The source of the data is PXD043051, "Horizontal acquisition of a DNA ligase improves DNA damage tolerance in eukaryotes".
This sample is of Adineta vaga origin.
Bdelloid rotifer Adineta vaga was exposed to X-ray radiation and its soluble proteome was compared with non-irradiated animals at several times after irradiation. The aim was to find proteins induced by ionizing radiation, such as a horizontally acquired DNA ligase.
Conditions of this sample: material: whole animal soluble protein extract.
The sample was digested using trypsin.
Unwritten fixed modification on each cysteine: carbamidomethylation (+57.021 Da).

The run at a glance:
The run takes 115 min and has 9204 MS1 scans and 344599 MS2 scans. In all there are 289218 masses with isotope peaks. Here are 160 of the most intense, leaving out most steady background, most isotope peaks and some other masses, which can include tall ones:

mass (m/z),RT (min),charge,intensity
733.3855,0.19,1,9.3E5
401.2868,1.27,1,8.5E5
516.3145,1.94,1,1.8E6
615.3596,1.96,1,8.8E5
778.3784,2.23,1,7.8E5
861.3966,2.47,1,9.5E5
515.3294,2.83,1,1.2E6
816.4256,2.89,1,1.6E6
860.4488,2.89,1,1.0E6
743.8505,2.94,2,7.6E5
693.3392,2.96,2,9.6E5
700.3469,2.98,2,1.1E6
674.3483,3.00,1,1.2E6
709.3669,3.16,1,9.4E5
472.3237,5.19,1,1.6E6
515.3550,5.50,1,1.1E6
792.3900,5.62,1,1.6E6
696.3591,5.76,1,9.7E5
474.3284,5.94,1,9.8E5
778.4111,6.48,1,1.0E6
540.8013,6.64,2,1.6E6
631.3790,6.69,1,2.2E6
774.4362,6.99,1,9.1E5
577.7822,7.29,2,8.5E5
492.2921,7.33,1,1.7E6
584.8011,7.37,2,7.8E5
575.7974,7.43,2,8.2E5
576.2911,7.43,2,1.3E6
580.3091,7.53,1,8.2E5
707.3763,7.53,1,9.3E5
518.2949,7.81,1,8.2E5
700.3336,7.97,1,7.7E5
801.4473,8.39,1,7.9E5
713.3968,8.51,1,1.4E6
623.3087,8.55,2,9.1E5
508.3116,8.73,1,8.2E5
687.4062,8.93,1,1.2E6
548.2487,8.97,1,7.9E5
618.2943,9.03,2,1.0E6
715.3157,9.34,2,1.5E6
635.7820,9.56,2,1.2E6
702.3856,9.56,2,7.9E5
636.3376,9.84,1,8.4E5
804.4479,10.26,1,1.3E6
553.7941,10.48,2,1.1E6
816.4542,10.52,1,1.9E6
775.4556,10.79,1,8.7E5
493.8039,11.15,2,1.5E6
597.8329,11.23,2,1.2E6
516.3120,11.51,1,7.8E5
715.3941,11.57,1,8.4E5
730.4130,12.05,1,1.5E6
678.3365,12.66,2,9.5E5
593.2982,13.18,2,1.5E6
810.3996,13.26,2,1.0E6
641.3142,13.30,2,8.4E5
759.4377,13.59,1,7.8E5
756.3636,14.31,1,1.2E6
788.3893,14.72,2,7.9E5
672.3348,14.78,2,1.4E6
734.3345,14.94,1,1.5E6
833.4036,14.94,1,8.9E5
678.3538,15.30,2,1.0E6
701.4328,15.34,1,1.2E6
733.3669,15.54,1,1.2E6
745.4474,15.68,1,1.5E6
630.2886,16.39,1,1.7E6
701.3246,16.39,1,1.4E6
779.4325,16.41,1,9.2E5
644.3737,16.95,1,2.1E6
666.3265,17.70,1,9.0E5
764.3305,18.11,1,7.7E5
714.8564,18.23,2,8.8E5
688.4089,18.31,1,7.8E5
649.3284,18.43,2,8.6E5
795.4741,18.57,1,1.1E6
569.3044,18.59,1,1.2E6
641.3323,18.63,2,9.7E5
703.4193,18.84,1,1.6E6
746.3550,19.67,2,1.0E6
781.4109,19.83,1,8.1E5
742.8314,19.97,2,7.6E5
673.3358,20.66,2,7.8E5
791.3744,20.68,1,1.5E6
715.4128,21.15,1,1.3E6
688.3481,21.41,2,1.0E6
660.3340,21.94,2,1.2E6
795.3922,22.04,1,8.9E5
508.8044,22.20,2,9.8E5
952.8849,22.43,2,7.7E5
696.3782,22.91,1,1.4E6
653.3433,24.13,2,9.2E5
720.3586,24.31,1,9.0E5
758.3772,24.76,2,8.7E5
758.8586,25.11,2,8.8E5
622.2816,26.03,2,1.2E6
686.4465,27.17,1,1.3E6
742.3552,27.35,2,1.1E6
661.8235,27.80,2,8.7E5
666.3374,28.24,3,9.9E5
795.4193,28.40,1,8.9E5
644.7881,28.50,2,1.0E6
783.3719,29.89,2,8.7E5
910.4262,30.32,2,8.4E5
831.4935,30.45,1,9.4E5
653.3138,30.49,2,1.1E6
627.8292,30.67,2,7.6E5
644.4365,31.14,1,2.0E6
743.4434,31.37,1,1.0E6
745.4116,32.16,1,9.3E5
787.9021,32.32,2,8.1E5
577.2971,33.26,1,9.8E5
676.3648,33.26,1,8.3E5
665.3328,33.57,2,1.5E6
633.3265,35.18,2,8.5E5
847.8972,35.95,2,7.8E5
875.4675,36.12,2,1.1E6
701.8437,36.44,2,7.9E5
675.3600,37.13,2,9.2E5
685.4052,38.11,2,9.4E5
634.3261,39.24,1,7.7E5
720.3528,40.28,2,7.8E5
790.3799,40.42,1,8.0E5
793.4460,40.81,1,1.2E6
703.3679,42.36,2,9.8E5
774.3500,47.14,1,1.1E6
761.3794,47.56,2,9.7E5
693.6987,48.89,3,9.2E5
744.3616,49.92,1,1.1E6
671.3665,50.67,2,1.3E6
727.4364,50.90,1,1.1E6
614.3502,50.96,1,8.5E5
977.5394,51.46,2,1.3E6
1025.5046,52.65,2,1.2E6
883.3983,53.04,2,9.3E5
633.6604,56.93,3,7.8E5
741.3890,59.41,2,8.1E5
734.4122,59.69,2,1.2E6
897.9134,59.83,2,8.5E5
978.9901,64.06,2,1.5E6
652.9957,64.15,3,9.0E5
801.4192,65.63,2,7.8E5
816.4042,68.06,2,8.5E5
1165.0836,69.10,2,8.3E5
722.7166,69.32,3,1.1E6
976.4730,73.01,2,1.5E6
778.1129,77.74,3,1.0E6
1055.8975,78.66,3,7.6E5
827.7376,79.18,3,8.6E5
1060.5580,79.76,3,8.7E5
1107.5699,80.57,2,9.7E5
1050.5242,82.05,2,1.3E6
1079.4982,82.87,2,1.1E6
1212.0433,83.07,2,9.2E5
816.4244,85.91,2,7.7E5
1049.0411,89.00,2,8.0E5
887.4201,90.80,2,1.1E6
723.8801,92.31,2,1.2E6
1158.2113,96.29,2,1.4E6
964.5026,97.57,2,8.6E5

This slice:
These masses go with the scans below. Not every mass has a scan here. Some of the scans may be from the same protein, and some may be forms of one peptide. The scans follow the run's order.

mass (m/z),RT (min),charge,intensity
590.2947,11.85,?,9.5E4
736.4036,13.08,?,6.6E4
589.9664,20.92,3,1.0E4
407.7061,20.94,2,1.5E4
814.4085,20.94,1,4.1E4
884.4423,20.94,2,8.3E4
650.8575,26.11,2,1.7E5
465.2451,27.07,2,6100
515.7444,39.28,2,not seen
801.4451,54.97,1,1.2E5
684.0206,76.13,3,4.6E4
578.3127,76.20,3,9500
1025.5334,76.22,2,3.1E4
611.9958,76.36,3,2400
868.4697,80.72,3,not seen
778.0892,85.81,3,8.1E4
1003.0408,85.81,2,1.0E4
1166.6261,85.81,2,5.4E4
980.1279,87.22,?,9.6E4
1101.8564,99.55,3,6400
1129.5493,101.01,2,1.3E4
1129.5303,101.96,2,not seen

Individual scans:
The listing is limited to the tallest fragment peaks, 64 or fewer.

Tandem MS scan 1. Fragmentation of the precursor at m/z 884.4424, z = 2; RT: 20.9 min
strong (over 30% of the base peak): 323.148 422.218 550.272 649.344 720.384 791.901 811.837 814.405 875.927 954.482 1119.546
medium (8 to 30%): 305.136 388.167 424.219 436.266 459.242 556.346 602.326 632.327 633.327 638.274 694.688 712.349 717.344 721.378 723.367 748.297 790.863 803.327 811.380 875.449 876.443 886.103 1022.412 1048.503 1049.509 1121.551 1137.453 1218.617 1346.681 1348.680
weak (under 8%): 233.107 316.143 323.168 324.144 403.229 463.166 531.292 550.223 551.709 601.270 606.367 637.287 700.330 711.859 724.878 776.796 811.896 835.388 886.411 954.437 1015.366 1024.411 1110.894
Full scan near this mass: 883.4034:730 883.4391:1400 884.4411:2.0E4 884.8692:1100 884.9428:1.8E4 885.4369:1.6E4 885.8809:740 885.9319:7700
Ion assignments: 403.229: y4, 531.292: y5, 602.326: y6, 717.344: y7, 814.405: y8, 1048.503: y10, 1119.546: y11, 1218.617: y12, 1346.681: y13, 723.367: y14(2+), 791.901: y15(2+), 323.148: b3, 422.218: b4, 550.272: b5, 649.344: b6, 720.384: b7, 954.482: b9, 811.380: b16(2+), 700.330: y7-17, 305.136: b3-18, 632.327: b6-17, 875.449: precursor-18(2+), 875.927: precursor-17(2+), 1049.509: y10 M+1
Peptide: ANHVQVAYAPDAQGAQK, high

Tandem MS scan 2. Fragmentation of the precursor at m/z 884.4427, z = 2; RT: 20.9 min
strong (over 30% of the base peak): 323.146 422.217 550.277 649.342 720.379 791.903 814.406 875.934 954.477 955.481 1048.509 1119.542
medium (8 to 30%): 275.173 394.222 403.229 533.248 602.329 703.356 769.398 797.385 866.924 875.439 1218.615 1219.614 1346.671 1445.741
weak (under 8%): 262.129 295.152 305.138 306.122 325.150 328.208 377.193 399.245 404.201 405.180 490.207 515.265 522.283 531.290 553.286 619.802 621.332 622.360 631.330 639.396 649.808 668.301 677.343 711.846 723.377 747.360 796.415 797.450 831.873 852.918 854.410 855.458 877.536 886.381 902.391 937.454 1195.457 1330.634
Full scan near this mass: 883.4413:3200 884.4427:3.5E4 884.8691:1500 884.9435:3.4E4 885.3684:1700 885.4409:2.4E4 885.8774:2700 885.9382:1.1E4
Same precursor as scan 1 and at about the same time. The peaks in common include that scan's y6, y8, y10, y11, y12, y13, y14(2+) and y15(2+).
Ion assignments: 275.173: y2, 403.229: y4, 531.290: y5, 602.329: y6, 814.406: y8, 1048.509: y10, 1119.542: y11, 1218.615: y12, 1346.671: y13, 1445.741: y14, 723.377: y14(2+), 791.903: y15(2+), 323.146: b3, 422.217: b4, 550.277: b5, 649.342: b6, 720.379: b7, 954.477: b9, 711.846: b14(2+), 747.360: b15(2+), 797.385: y8-17, 305.138: b3-18, 306.122: b3-17, 404.201: b4-18, 533.248: b5-17, 631.330: b6-18, 703.356: b7-17, 937.454: b9-17, 295.152: a3, 394.222: a4, 522.283: a5, 875.439: precursor-18(2+), 875.934: precursor-17(2+), 955.481: b9 M+1, 1219.614: y12 M+1
Peptide: ANHVQVAYAPDAQGAQK, high

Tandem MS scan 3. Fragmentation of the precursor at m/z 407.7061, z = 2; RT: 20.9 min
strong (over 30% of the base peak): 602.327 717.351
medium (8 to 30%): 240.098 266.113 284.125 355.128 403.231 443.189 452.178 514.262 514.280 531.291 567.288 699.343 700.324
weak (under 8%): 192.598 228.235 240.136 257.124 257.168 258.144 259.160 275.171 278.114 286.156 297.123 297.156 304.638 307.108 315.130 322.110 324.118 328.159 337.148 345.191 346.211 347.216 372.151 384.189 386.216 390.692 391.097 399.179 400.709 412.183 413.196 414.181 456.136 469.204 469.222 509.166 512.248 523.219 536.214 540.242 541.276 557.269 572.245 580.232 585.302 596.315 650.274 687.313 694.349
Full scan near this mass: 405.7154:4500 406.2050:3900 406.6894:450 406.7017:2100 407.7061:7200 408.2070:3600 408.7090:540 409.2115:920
Compared with scan 1, the neutral mass is about 953.47 Da lighter. The two peak together, so the shorter may have broken off the longer in the ion source. Shared peaks include that scan's y4, y5, y6 and y7.
Ion assignments: 275.171: y2, 346.211: y3, 403.231: y4, 531.291: y5, 602.327: y6, 717.351: y7, 284.125: b3, 412.183: b4, 469.204: b5, 540.242: b6, 258.144: y2-17, 514.262: y5-17, 585.302: y6-17, 699.343: y7-18, 700.324: y7-17, 266.113: b3-18, 452.178: b5-17, 523.219: b6-17, 384.189: a4, 512.248: a6, 257.124: AQG internal, 315.130: DAQ internal, 328.159: AQGA internal, 372.151: DAQG internal
Peptide: PDAQGAQK, high

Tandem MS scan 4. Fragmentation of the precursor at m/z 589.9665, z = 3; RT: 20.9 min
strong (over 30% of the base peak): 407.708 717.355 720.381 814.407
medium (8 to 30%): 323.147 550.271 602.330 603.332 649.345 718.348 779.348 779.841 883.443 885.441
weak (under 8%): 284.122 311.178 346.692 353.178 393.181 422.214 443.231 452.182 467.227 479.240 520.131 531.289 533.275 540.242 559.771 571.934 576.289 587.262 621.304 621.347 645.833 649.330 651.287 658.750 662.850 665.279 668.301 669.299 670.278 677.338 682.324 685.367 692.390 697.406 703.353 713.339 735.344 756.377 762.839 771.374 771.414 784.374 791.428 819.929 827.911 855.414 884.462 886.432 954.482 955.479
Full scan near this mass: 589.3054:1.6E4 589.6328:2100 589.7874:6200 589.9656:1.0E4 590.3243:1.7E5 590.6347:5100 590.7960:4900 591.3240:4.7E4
Same neutral mass as scan 2, at another charge and at about the same time. Shared peaks include scan 2's b4, b5, b6, b7, b9, y5, y6 and y8.
Ion assignments: 531.289: y5, 602.330: y6, 717.355: y7, 814.407: y8, 407.708: y8(2+), 885.441: y9, 443.231: y9(2+), 323.147: b3, 422.214: b4, 550.271: b5, 649.345: b6, 720.381: b7, 883.443: b8, 954.482: b9, 703.353: b7-17, 621.347: a6, 692.390: a7, 284.122: APD internal, 479.240: NHVQ internal, 540.242: PDAQGA internal
Peptide: ANHVQVAYAPDAQGAQK, high

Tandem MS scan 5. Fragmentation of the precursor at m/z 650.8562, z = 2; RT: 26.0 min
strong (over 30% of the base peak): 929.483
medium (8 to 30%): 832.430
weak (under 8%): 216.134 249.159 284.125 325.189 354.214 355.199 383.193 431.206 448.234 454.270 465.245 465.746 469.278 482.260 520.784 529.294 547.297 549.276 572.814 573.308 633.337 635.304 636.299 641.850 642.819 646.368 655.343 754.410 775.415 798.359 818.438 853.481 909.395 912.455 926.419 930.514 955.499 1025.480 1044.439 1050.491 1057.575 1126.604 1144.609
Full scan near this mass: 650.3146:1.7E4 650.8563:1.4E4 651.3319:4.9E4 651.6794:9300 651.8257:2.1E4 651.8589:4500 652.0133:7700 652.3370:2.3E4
Ion assignments: 448.234: y3, 547.297: y4, 646.368: y5, 775.415: y6, 832.430: y7, 929.483: y8, 465.245: y8(2+), 1057.575: y9, 529.294: y9(2+), 1144.609: y10, 572.814: y10(2+), 469.278: b5, 655.343: b7, 754.410: b8, 853.481: b9, 1126.604: b11, 431.206: y3-17, 912.455: y8-17, 520.784: y9-17(2+), 354.214: b4-18, 355.199: b4-17, 216.134: a3, 641.850: precursor-18(2+), 284.125: PGE internal, 383.193: PGEV internal, 482.260: PGEVV internal
Peptide: GVSKPGEVVWSR, high

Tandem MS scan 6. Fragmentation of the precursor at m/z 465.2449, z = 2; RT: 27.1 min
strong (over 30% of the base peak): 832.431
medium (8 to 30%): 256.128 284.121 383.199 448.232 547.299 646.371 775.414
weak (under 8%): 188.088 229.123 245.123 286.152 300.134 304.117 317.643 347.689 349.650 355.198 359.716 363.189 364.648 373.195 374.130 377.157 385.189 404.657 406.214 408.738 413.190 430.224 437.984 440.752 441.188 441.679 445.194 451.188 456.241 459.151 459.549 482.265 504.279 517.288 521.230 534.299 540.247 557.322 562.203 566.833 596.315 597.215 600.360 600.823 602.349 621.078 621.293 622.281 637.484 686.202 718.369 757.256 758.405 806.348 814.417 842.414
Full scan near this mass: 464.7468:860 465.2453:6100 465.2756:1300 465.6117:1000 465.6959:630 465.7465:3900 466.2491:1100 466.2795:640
Relative to scan 5, the neutral mass is about 371.22 Da lighter. Recurring here: scan 5's y3, y4, y5, y6 and y7. Shifted by that mass: scan 5's b7 to 284.121 (b3 here), b9 to 482.265 (b5 here).
Ion assignments: 448.232: y3, 547.299: y4, 646.371: y5, 775.414: y6, 832.431: y7, 284.121: b3, 383.199: b4, 482.265: b5, 245.123: y2-17, 430.224: y3-18, 814.417: y7-18, 256.128: a3, 355.198: a4, 456.241: precursor-18(2+)
Peptide: PGEVVWSR, high

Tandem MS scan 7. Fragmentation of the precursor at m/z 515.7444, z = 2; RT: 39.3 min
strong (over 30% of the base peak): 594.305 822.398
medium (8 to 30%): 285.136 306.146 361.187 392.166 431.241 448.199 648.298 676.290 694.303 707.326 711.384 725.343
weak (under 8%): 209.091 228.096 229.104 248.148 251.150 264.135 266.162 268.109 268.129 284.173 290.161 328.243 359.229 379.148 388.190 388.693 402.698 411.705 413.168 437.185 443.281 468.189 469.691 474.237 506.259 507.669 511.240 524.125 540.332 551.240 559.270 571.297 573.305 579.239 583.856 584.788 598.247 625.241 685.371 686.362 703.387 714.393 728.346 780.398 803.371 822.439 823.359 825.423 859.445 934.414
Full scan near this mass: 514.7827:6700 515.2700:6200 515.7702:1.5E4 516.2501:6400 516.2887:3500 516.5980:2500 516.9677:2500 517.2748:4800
Ion assignments: 284.173: y2, 431.241: y3, 594.305: y4, 725.343: y5, 822.398: y6, 411.705: y6(2+), 209.091: b2, 306.146: b3, 437.185: b4, 266.162: y2-18, 285.136: FH internal, 392.166: PMY internal, 448.199: YFH internal, 579.239: MYFH internal, 676.290: PMYFH internal
Peptide: [Gln->pyro-Glu]-QPPMYFHK, high

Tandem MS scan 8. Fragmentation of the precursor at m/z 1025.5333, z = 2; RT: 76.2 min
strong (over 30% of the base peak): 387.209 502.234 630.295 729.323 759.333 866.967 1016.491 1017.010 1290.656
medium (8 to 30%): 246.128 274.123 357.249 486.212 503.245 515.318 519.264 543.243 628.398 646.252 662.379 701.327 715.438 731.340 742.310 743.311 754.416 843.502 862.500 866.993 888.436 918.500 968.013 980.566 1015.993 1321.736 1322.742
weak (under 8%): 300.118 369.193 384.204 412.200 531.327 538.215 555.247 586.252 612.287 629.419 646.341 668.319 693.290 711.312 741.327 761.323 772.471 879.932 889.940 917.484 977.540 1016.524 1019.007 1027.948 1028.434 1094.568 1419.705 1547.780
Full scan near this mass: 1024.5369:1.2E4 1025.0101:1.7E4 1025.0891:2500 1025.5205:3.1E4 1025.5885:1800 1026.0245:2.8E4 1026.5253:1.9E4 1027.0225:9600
Ion assignments: 531.327: y5, 772.471: y7, 843.502: y8, 980.566: y9, 1321.736: y12, 754.416: y13(2+), 866.967: y15(2+), 917.484: y16(2+), 968.013: y17(2+), 543.243: b5, 729.323: b6, 1094.568: y10-17, 300.118: b3-18, 711.312: b6-18, 701.327: a6, 1016.524: precursor-18(2+), 1017.010: precursor-17(2+), 412.200: PQW internal, 1322.742: y12 M+1
Peptide: DTTPQWPIMHAQLLGVSR, high

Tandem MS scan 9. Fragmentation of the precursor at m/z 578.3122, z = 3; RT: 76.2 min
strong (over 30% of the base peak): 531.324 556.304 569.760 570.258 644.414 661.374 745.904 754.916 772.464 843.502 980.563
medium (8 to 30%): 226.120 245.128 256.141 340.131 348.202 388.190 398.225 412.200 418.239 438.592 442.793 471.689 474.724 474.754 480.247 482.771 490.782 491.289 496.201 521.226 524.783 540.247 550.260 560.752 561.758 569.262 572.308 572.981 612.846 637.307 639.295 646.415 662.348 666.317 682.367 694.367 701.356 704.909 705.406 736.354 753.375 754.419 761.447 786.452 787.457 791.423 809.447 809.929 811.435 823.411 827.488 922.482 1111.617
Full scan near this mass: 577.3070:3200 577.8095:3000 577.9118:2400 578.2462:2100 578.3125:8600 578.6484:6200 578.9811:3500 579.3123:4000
Relative to scan 8, this peptide measures about 317.14 Da lighter. Shared peaks include that scan's y5, y7, y8, y9 and y13(2+).
Ion assignments: 418.239: y4, 531.324: y5, 644.414: y6, 772.464: y7, 843.502: y8, 980.563: y9, 490.782: y9(2+), 1111.617: y10, 556.304: y10(2+), 612.846: y11(2+), 661.374: y12(2+), 754.419: y13(2+), 226.120: b2, 412.200: b3, 753.375: b6, 245.128: y2-17, 745.904: y13-17(2+), 809.447: y14-18(2+), 809.929: y14-17(2+), 736.354: b6-17, 572.308: precursor-18(3+)
Peptide: PQWPIMHAQLLGVSR, high

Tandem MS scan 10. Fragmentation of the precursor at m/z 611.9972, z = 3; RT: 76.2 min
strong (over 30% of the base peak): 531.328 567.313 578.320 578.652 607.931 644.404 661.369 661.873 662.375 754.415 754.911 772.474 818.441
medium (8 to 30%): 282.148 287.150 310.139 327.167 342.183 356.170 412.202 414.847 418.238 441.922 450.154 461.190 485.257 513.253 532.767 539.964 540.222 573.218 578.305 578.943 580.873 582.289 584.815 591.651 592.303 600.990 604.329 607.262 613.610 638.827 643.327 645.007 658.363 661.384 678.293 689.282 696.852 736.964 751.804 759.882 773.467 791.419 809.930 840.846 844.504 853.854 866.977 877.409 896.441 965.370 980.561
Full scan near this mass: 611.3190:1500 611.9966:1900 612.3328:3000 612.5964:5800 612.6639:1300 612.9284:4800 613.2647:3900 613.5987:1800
Against scan 9, the neutral mass is about 101.06 Da heavier. The peaks in common include that scan's y4, y5, y6, y7, y9, y12(2+) and y13(2+). Shifted by that mass: that scan's b2 to 327.167 (b3 here), b3 to 513.253 (b4 here).
Ion assignments: 418.238: y4, 531.328: y5, 644.404: y6, 772.474: y7, 980.561: y9, 661.369: y12(2+), 754.415: y13(2+), 818.441: y14(2+), 866.977: y15(2+), 327.167: b3, 513.253: b4, 604.329: y11-17(2+), 809.930: y14-17(2+), 310.139: b3-17, 643.327: b11-18(2+), 342.183: PIM internal, 661.873: y12(2+) M+1, 662.375: y12(2+) M+2, 754.911: y13(2+) M+1
Peptide: TPQWPIMHAQLLGVSR, high

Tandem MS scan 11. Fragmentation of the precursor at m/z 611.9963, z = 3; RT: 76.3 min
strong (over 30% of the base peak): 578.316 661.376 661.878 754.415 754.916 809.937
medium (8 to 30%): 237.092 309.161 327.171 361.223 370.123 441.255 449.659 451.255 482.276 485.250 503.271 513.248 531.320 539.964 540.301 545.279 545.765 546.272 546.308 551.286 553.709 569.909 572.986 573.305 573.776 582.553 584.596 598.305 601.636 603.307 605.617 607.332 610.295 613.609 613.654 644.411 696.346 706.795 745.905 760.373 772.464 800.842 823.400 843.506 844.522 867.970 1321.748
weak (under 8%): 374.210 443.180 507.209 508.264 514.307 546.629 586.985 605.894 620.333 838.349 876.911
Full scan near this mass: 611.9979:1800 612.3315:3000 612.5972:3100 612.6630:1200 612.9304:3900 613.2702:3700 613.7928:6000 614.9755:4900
The same precursor as scan 10 and at about the same time. Recurring here: scan 10's b3, b4, y5, y6, y7, y12(2+) and y13(2+).
Ion assignments: 361.223: y3, 531.320: y5, 644.411: y6, 772.464: y7, 843.506: y8, 1321.748: y12, 661.376: y12(2+), 754.415: y13(2+), 578.316: y15(3+), 327.171: b3, 513.248: b4, 610.295: b5, 514.307: y5-17, 482.276: y9-17(2+), 745.905: y13-17(2+), 809.937: y14-17(2+), 309.161: b3-18, 485.250: a4, 754.916: y13(2+) M+1
Peptide: TPQWPIMHAQLLGVSR, high

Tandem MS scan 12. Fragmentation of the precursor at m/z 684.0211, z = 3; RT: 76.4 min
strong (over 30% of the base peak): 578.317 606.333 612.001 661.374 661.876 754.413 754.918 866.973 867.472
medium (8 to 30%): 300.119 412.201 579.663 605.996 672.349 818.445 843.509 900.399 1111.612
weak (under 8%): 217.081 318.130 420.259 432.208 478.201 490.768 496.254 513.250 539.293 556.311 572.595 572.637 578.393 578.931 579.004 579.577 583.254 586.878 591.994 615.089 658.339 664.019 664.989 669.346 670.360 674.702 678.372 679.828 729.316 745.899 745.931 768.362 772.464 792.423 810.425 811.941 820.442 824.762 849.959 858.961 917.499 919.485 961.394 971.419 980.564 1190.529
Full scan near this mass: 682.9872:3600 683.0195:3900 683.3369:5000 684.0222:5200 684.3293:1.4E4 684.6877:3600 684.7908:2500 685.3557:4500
The same neutral mass as scan 8, at another charge and at about the same time. Shared peaks include scan 8's b6, y7, y8, y9, y13(2+), y15(2+) and y16(2+).
Ion assignments: 772.464: y7, 843.509: y8, 980.564: y9, 1111.612: y10, 556.311: y10(2+), 661.374: y12(2+), 754.413: y13(2+), 818.445: y14(2+), 866.973: y15(2+), 578.317: y15(3+), 917.499: y16(2+), 612.001: y16(3+), 217.081: b2, 318.130: b3, 729.316: b6, 745.899: y13-17(2+), 300.119: b3-18, 1190.529: b10-17, 412.201: PQW internal, 513.250: TPQW internal, 661.876: y12(2+) M+1, 754.918: y13(2+) M+1, 867.472: y15(2+) M+1
Peptide: DTTPQWPIMHAQLLGVSR, high

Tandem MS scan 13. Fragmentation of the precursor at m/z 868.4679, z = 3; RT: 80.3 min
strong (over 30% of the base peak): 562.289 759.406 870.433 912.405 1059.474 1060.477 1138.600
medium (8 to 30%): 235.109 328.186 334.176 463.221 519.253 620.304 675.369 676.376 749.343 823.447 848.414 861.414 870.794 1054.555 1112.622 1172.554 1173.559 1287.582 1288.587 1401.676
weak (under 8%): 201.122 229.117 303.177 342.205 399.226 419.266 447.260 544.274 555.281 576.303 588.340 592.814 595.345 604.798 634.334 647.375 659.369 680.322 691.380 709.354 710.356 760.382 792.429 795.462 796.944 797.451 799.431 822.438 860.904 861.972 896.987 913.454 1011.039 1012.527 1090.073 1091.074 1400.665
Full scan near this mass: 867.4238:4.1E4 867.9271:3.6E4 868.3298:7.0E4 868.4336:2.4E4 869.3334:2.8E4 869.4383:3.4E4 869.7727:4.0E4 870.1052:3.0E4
Ion assignments: 796.944: y14(2+), 896.987: y16(2+), 1011.039: y18(2+), 1054.555: y19(2+), 1090.073: y20(2+), 1138.600: y21(2+), 759.406: y21(3+), 792.429: y22(3+), 229.117: b2, 328.186: b3, 680.322: b7-18, 201.122: a2, 797.451: y14(2+) M+1
Peptide: DLVPASDLAEGLLNNVDRPPVKDR, fairly high

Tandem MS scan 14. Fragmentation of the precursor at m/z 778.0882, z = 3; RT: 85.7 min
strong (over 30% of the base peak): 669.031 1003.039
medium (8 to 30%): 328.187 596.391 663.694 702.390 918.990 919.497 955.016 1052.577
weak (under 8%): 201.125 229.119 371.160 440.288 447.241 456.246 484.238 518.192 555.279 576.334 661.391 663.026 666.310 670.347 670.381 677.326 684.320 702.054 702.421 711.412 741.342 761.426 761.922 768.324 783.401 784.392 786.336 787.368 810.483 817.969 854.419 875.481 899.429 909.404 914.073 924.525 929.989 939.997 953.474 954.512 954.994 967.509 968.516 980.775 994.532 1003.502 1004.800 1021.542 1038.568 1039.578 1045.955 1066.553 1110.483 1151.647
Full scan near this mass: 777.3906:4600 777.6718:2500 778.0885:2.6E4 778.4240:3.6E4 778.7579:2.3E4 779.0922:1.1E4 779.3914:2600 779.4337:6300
Compared with scan 13, the neutral mass is about 271.14 Da lighter. The peaks in common include that scan's b2 and b3. Shifted by that mass, divided by the ion's charge: that scan's y16(2+) to 761.426 (y14(2+) here), y18(2+) to 875.481 (y16(2+) here), y19(2+) to 918.990 (y17(2+) here), y20(2+) to 954.512 (y18(2+) here), y21(2+) to 1003.039 (y19(2+) here).
Ion assignments: 440.288: y4, 596.391: y5, 711.412: y6, 810.483: y7, 924.525: y8, 1038.568: y9, 1151.647: y10, 576.334: y10(2+), 661.391: y12(2+), 761.426: y14(2+), 817.969: y15(2+), 875.481: y16(2+), 918.990: y17(2+), 954.512: y18(2+), 1003.039: y19(2+), 669.031: y19(3+), 1052.577: y20(2+), 702.054: y20(3+), 229.119: b2, 328.187: b3, 1021.542: y9-17, 994.532: y19-17(2+), 201.125: a2, 371.160: PASD internal, 484.238: PASDL internal, 555.279: PASDLA internal, 761.922: y14(2+) M+1, 919.497: y17(2+) M+1, 955.016: y18(2+) M+1
Peptide: DLVPASDLAEGLLNNVDRPPVK, high

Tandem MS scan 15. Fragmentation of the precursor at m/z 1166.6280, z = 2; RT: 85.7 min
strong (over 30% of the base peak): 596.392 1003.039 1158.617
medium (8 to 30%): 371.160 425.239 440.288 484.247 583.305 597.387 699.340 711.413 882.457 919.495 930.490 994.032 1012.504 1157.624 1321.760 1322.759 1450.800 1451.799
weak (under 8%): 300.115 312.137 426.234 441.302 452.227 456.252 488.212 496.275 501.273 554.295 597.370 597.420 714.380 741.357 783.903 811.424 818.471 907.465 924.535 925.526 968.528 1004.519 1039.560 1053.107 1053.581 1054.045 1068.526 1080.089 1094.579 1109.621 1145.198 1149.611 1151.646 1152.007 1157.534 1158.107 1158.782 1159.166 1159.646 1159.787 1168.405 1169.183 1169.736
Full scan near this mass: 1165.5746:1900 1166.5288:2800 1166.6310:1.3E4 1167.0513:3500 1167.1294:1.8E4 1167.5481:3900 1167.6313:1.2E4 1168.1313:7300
The same neutral mass as scan 14, in a different charge state and at about the same time. Recurring here: that scan's y4, y5, y6, y8, y10 and y19(2+).
Ion assignments: 440.288: y4, 596.392: y5, 711.413: y6, 924.535: y8, 1151.646: y10, 1321.760: y12, 1450.800: y13, 1003.039: y19(2+), 425.239: b4, 496.275: b5, 583.305: b6, 811.424: b8, 882.457: b9, 1068.526: b11, 994.032: y19-18(2+), 1157.624: precursor-18(2+), 1158.107: precursor-17(2+), 1322.759: y12 M+1, 1451.799: y13 M+1
Peptide: DLVPASDLAEGLLNNVDRPPVK, high

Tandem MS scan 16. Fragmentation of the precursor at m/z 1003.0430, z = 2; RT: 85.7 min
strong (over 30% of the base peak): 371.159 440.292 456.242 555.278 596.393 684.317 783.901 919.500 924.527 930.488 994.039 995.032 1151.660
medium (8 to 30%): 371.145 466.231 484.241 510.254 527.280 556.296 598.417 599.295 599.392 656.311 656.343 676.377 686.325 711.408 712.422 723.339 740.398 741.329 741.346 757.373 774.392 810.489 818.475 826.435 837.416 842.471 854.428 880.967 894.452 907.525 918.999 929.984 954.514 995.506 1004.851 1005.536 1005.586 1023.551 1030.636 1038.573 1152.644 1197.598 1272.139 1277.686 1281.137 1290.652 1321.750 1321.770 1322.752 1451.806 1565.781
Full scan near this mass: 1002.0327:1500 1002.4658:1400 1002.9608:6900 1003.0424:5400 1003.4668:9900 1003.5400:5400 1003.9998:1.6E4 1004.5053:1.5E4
Relative to scan 15, the neutral mass is about 327.17 Da lighter. The two peak together, so the shorter may have broken off the longer in the ion source. Recurring here: that scan's y4, y5, y6, y8, y10 and y12. Shifted by that mass: that scan's b9 to 555.278 (b6 here), b11 to 741.346 (b8 here).
Ion assignments: 440.292: y4, 596.393: y5, 711.408: y6, 810.489: y7, 924.527: y8, 1038.573: y9, 1151.660: y10, 1321.750: y12, 918.999: y17(2+), 954.514: y18(2+), 371.159: b4, 484.241: b5, 555.278: b6, 684.317: b7, 741.346: b8, 854.428: b9, 1565.781: b15, 929.984: b18(2+), 466.231: b5-18, 723.339: b8-18, 774.392: b15-18(2+), 527.280: a6, 826.435: a9, 994.039: precursor-18(2+), 919.500: y17(2+) M+1, 930.488: b18(2+) M+1, 1322.752: y12 M+1
Peptide: PASDLAEGLLNNVDRPPVK, high

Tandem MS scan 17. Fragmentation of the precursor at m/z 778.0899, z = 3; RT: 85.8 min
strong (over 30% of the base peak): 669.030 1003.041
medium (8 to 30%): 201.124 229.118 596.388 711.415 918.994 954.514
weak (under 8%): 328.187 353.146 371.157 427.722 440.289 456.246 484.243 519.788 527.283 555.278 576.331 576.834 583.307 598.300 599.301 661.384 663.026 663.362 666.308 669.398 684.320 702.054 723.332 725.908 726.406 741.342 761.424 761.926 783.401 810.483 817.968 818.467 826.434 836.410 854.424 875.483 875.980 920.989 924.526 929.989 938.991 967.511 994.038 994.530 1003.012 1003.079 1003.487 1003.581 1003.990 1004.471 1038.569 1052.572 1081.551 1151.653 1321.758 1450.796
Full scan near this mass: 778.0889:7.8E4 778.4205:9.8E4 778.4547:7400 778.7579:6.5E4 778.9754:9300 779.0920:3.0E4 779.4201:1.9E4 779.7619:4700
Same precursor as scan 14 and at about the same time. Shared peaks include scan 14's y15(2+), y16(2+), y17(2+), y18(2+), y19(2+), y19(3+), y20(2+) and y20(3+).
Ion assignments: 440.289: y4, 596.388: y5, 711.415: y6, 810.483: y7, 924.526: y8, 1038.569: y9, 519.788: y9(2+), 1151.653: y10, 576.331: y10(2+), 1321.758: y12, 661.384: y12(2+), 1450.796: y13, 725.908: y13(2+), 761.424: y14(2+), 817.968: y15(2+), 875.483: y16(2+), 918.994: y17(2+), 954.514: y18(2+), 1003.041: y19(2+), 669.030: y19(3+), 1052.572: y20(2+), 702.054: y20(3+), 229.118: b2, 328.187: b3, 583.307: b6, 994.038: y19-18(2+), 994.530: y19-17(2+), 201.124: a2, 371.157: PASD internal, 484.243: PASDL internal, 555.278: PASDLA internal, 576.834: y10(2+) M+1, 726.406: y13(2+) M+1, 761.926: y14(2+) M+1, 818.467: y15(2+) M+1, 875.980: y16(2+) M+1
Peptide: DLVPASDLAEGLLNNVDRPPVK, high

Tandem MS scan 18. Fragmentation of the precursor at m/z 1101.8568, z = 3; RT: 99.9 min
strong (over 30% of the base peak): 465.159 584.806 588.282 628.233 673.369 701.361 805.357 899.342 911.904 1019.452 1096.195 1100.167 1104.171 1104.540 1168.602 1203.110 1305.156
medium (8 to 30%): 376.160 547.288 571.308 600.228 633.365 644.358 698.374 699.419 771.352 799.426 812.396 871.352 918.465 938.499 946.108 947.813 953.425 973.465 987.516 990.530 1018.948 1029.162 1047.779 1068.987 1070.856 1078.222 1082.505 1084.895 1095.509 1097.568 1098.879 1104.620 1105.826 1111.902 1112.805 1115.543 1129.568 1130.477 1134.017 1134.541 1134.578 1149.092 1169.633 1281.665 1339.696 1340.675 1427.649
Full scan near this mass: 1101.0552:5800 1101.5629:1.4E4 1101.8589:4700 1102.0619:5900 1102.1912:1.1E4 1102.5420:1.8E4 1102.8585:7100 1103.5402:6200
Ion assignments: 1168.602: y10, 584.806: y10(2+), 698.374: y13(2+), 1129.568: y20(2+), 1203.110: y21(2+), 465.159: b4, 628.233: b5, 899.342: b8, 600.228: a5, 871.352: a8, 1096.195: precursor-17(3+)
Peptide: YGEDYDGVFTWVFEISGAVPPEHLIDGYK, low

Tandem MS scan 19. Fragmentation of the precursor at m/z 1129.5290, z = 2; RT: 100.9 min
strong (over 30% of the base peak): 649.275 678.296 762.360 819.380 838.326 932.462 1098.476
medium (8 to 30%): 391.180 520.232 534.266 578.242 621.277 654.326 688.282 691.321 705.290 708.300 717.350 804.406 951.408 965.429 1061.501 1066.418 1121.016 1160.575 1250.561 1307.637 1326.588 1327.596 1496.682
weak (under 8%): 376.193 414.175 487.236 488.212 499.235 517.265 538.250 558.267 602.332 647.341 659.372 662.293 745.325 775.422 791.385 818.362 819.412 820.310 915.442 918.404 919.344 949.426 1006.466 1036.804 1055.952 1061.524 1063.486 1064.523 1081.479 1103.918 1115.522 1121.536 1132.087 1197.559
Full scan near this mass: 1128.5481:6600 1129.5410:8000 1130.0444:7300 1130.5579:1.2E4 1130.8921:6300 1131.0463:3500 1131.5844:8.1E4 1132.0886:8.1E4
Ion assignments: 391.180: y4, 520.232: y5, 621.277: y6, 678.296: y7, 838.326: y8, 951.408: y9, 1098.476: y10, 1197.559: y11, 1326.588: y12, 1496.682: y14, 578.242: b5, 649.275: b6, 762.360: b7, 819.380: b8, 932.462: b9, 1061.501: b10, 1160.575: b11, 1307.637: b12, 820.310: y8-18, 745.325: b7-17, 915.442: b9-17, 791.385: a8, 1121.016: precursor-17(2+), 1327.596: y12 M+1
Peptide: AACFQALGIEVFICGTESGLD, low; else AACFQALGLEVFICGTESGLD, low

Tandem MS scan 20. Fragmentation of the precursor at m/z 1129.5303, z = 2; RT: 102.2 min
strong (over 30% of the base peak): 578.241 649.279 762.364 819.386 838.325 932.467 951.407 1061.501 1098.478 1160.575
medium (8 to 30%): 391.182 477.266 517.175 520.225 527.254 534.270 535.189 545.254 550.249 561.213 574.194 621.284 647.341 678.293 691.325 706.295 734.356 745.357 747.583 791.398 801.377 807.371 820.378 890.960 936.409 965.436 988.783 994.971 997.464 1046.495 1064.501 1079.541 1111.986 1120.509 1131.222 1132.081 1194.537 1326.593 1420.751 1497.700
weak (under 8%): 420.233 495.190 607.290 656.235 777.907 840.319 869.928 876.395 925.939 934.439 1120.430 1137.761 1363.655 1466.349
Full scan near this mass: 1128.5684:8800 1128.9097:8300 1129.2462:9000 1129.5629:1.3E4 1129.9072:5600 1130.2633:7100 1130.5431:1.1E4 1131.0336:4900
Ion assignments: 391.182: y4, 520.225: y5, 621.284: y6, 678.293: y7, 838.325: y8, 951.407: y9, 1098.478: y10, 1326.593: y12, 578.241: b5, 649.279: b6, 762.364: b7, 819.386: b8, 932.467: b9, 1061.501: b10, 1160.575: b11, 1420.751: b13, 561.213: b5-17, 801.377: b8-18, 550.249: a5, 1120.509: precursor-18(2+)
Peptide: AACFQALGIEVFICGTESGLD, low; else AACFQALGLEVFICGTESGLD, low

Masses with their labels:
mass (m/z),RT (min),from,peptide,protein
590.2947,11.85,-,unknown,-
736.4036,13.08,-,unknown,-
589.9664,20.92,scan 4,ANHVQVAYAPDAQGAQK,Fucose isomerase (A0A815F439)
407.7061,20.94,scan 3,PDAQGAQK,Fucose isomerase (A0A815F439)
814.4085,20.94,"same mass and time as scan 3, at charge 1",PDAQGAQK,Fucose isomerase (A0A815F439)
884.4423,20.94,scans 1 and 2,ANHVQVAYAPDAQGAQK,Fucose isomerase (A0A815F439)
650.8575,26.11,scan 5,GVSKPGEVVWSR,Fucose isomerase (A0A815F439)
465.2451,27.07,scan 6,PGEVVWSR,Fucose isomerase (A0A815F439)
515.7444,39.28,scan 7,[Gln->pyro-Glu]-QPPMYFHK,Fucose isomerase (A0A815F439)
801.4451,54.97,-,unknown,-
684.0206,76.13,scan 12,DTTPQWPIMHAQLLGVSR,Fucose isomerase (A0A815F439)
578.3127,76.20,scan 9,PQWPIMHAQLLGVSR,Fucose isomerase (A0A815F439)
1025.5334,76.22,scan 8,DTTPQWPIMHAQLLGVSR,Fucose isomerase (A0A815F439)
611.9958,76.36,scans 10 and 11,TPQWPIMHAQLLGVSR,Fucose isomerase (A0A815F439)
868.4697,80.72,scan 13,DLVPASDLAEGLLNNVDRPPVKDR,Fucose isomerase (A0A815F439)
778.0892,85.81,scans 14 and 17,DLVPASDLAEGLLNNVDRPPVK,Fucose isomerase (A0A815F439)
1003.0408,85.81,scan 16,PASDLAEGLLNNVDRPPVK,Fucose isomerase (A0A815F439)
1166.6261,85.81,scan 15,DLVPASDLAEGLLNNVDRPPVK,Fucose isomerase (A0A815F439)
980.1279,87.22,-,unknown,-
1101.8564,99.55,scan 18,YGEDYDGVFTWVFEISGAVPPEHLIDGYK (uncertain),"Fucose isomerase (A0A815F439), if the peptide is right"
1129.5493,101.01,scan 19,AACFQALGIEVFICGTESGLD (I or L uncertain),Fucose isomerase (A0A815F439)
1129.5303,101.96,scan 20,AACFQALGIEVFICGTESGLD (I or L uncertain),Fucose isomerase (A0A815F439)

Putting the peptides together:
- Scans 1, 2, 3, 4, 5, 6, 7, 8, 9, 10, 11, 12, 13, 14, 15, 16, 17, 19 and 20: 12 peptides of Fucose isomerase (EDS130_LOCUS31665, A0A815F439, Adineta ricciae). These scans cover residues 308-331, 415-422, 429-440, 471-488, 497-513 and 519-539 of its 540 residues. Scan 18 may belong here too.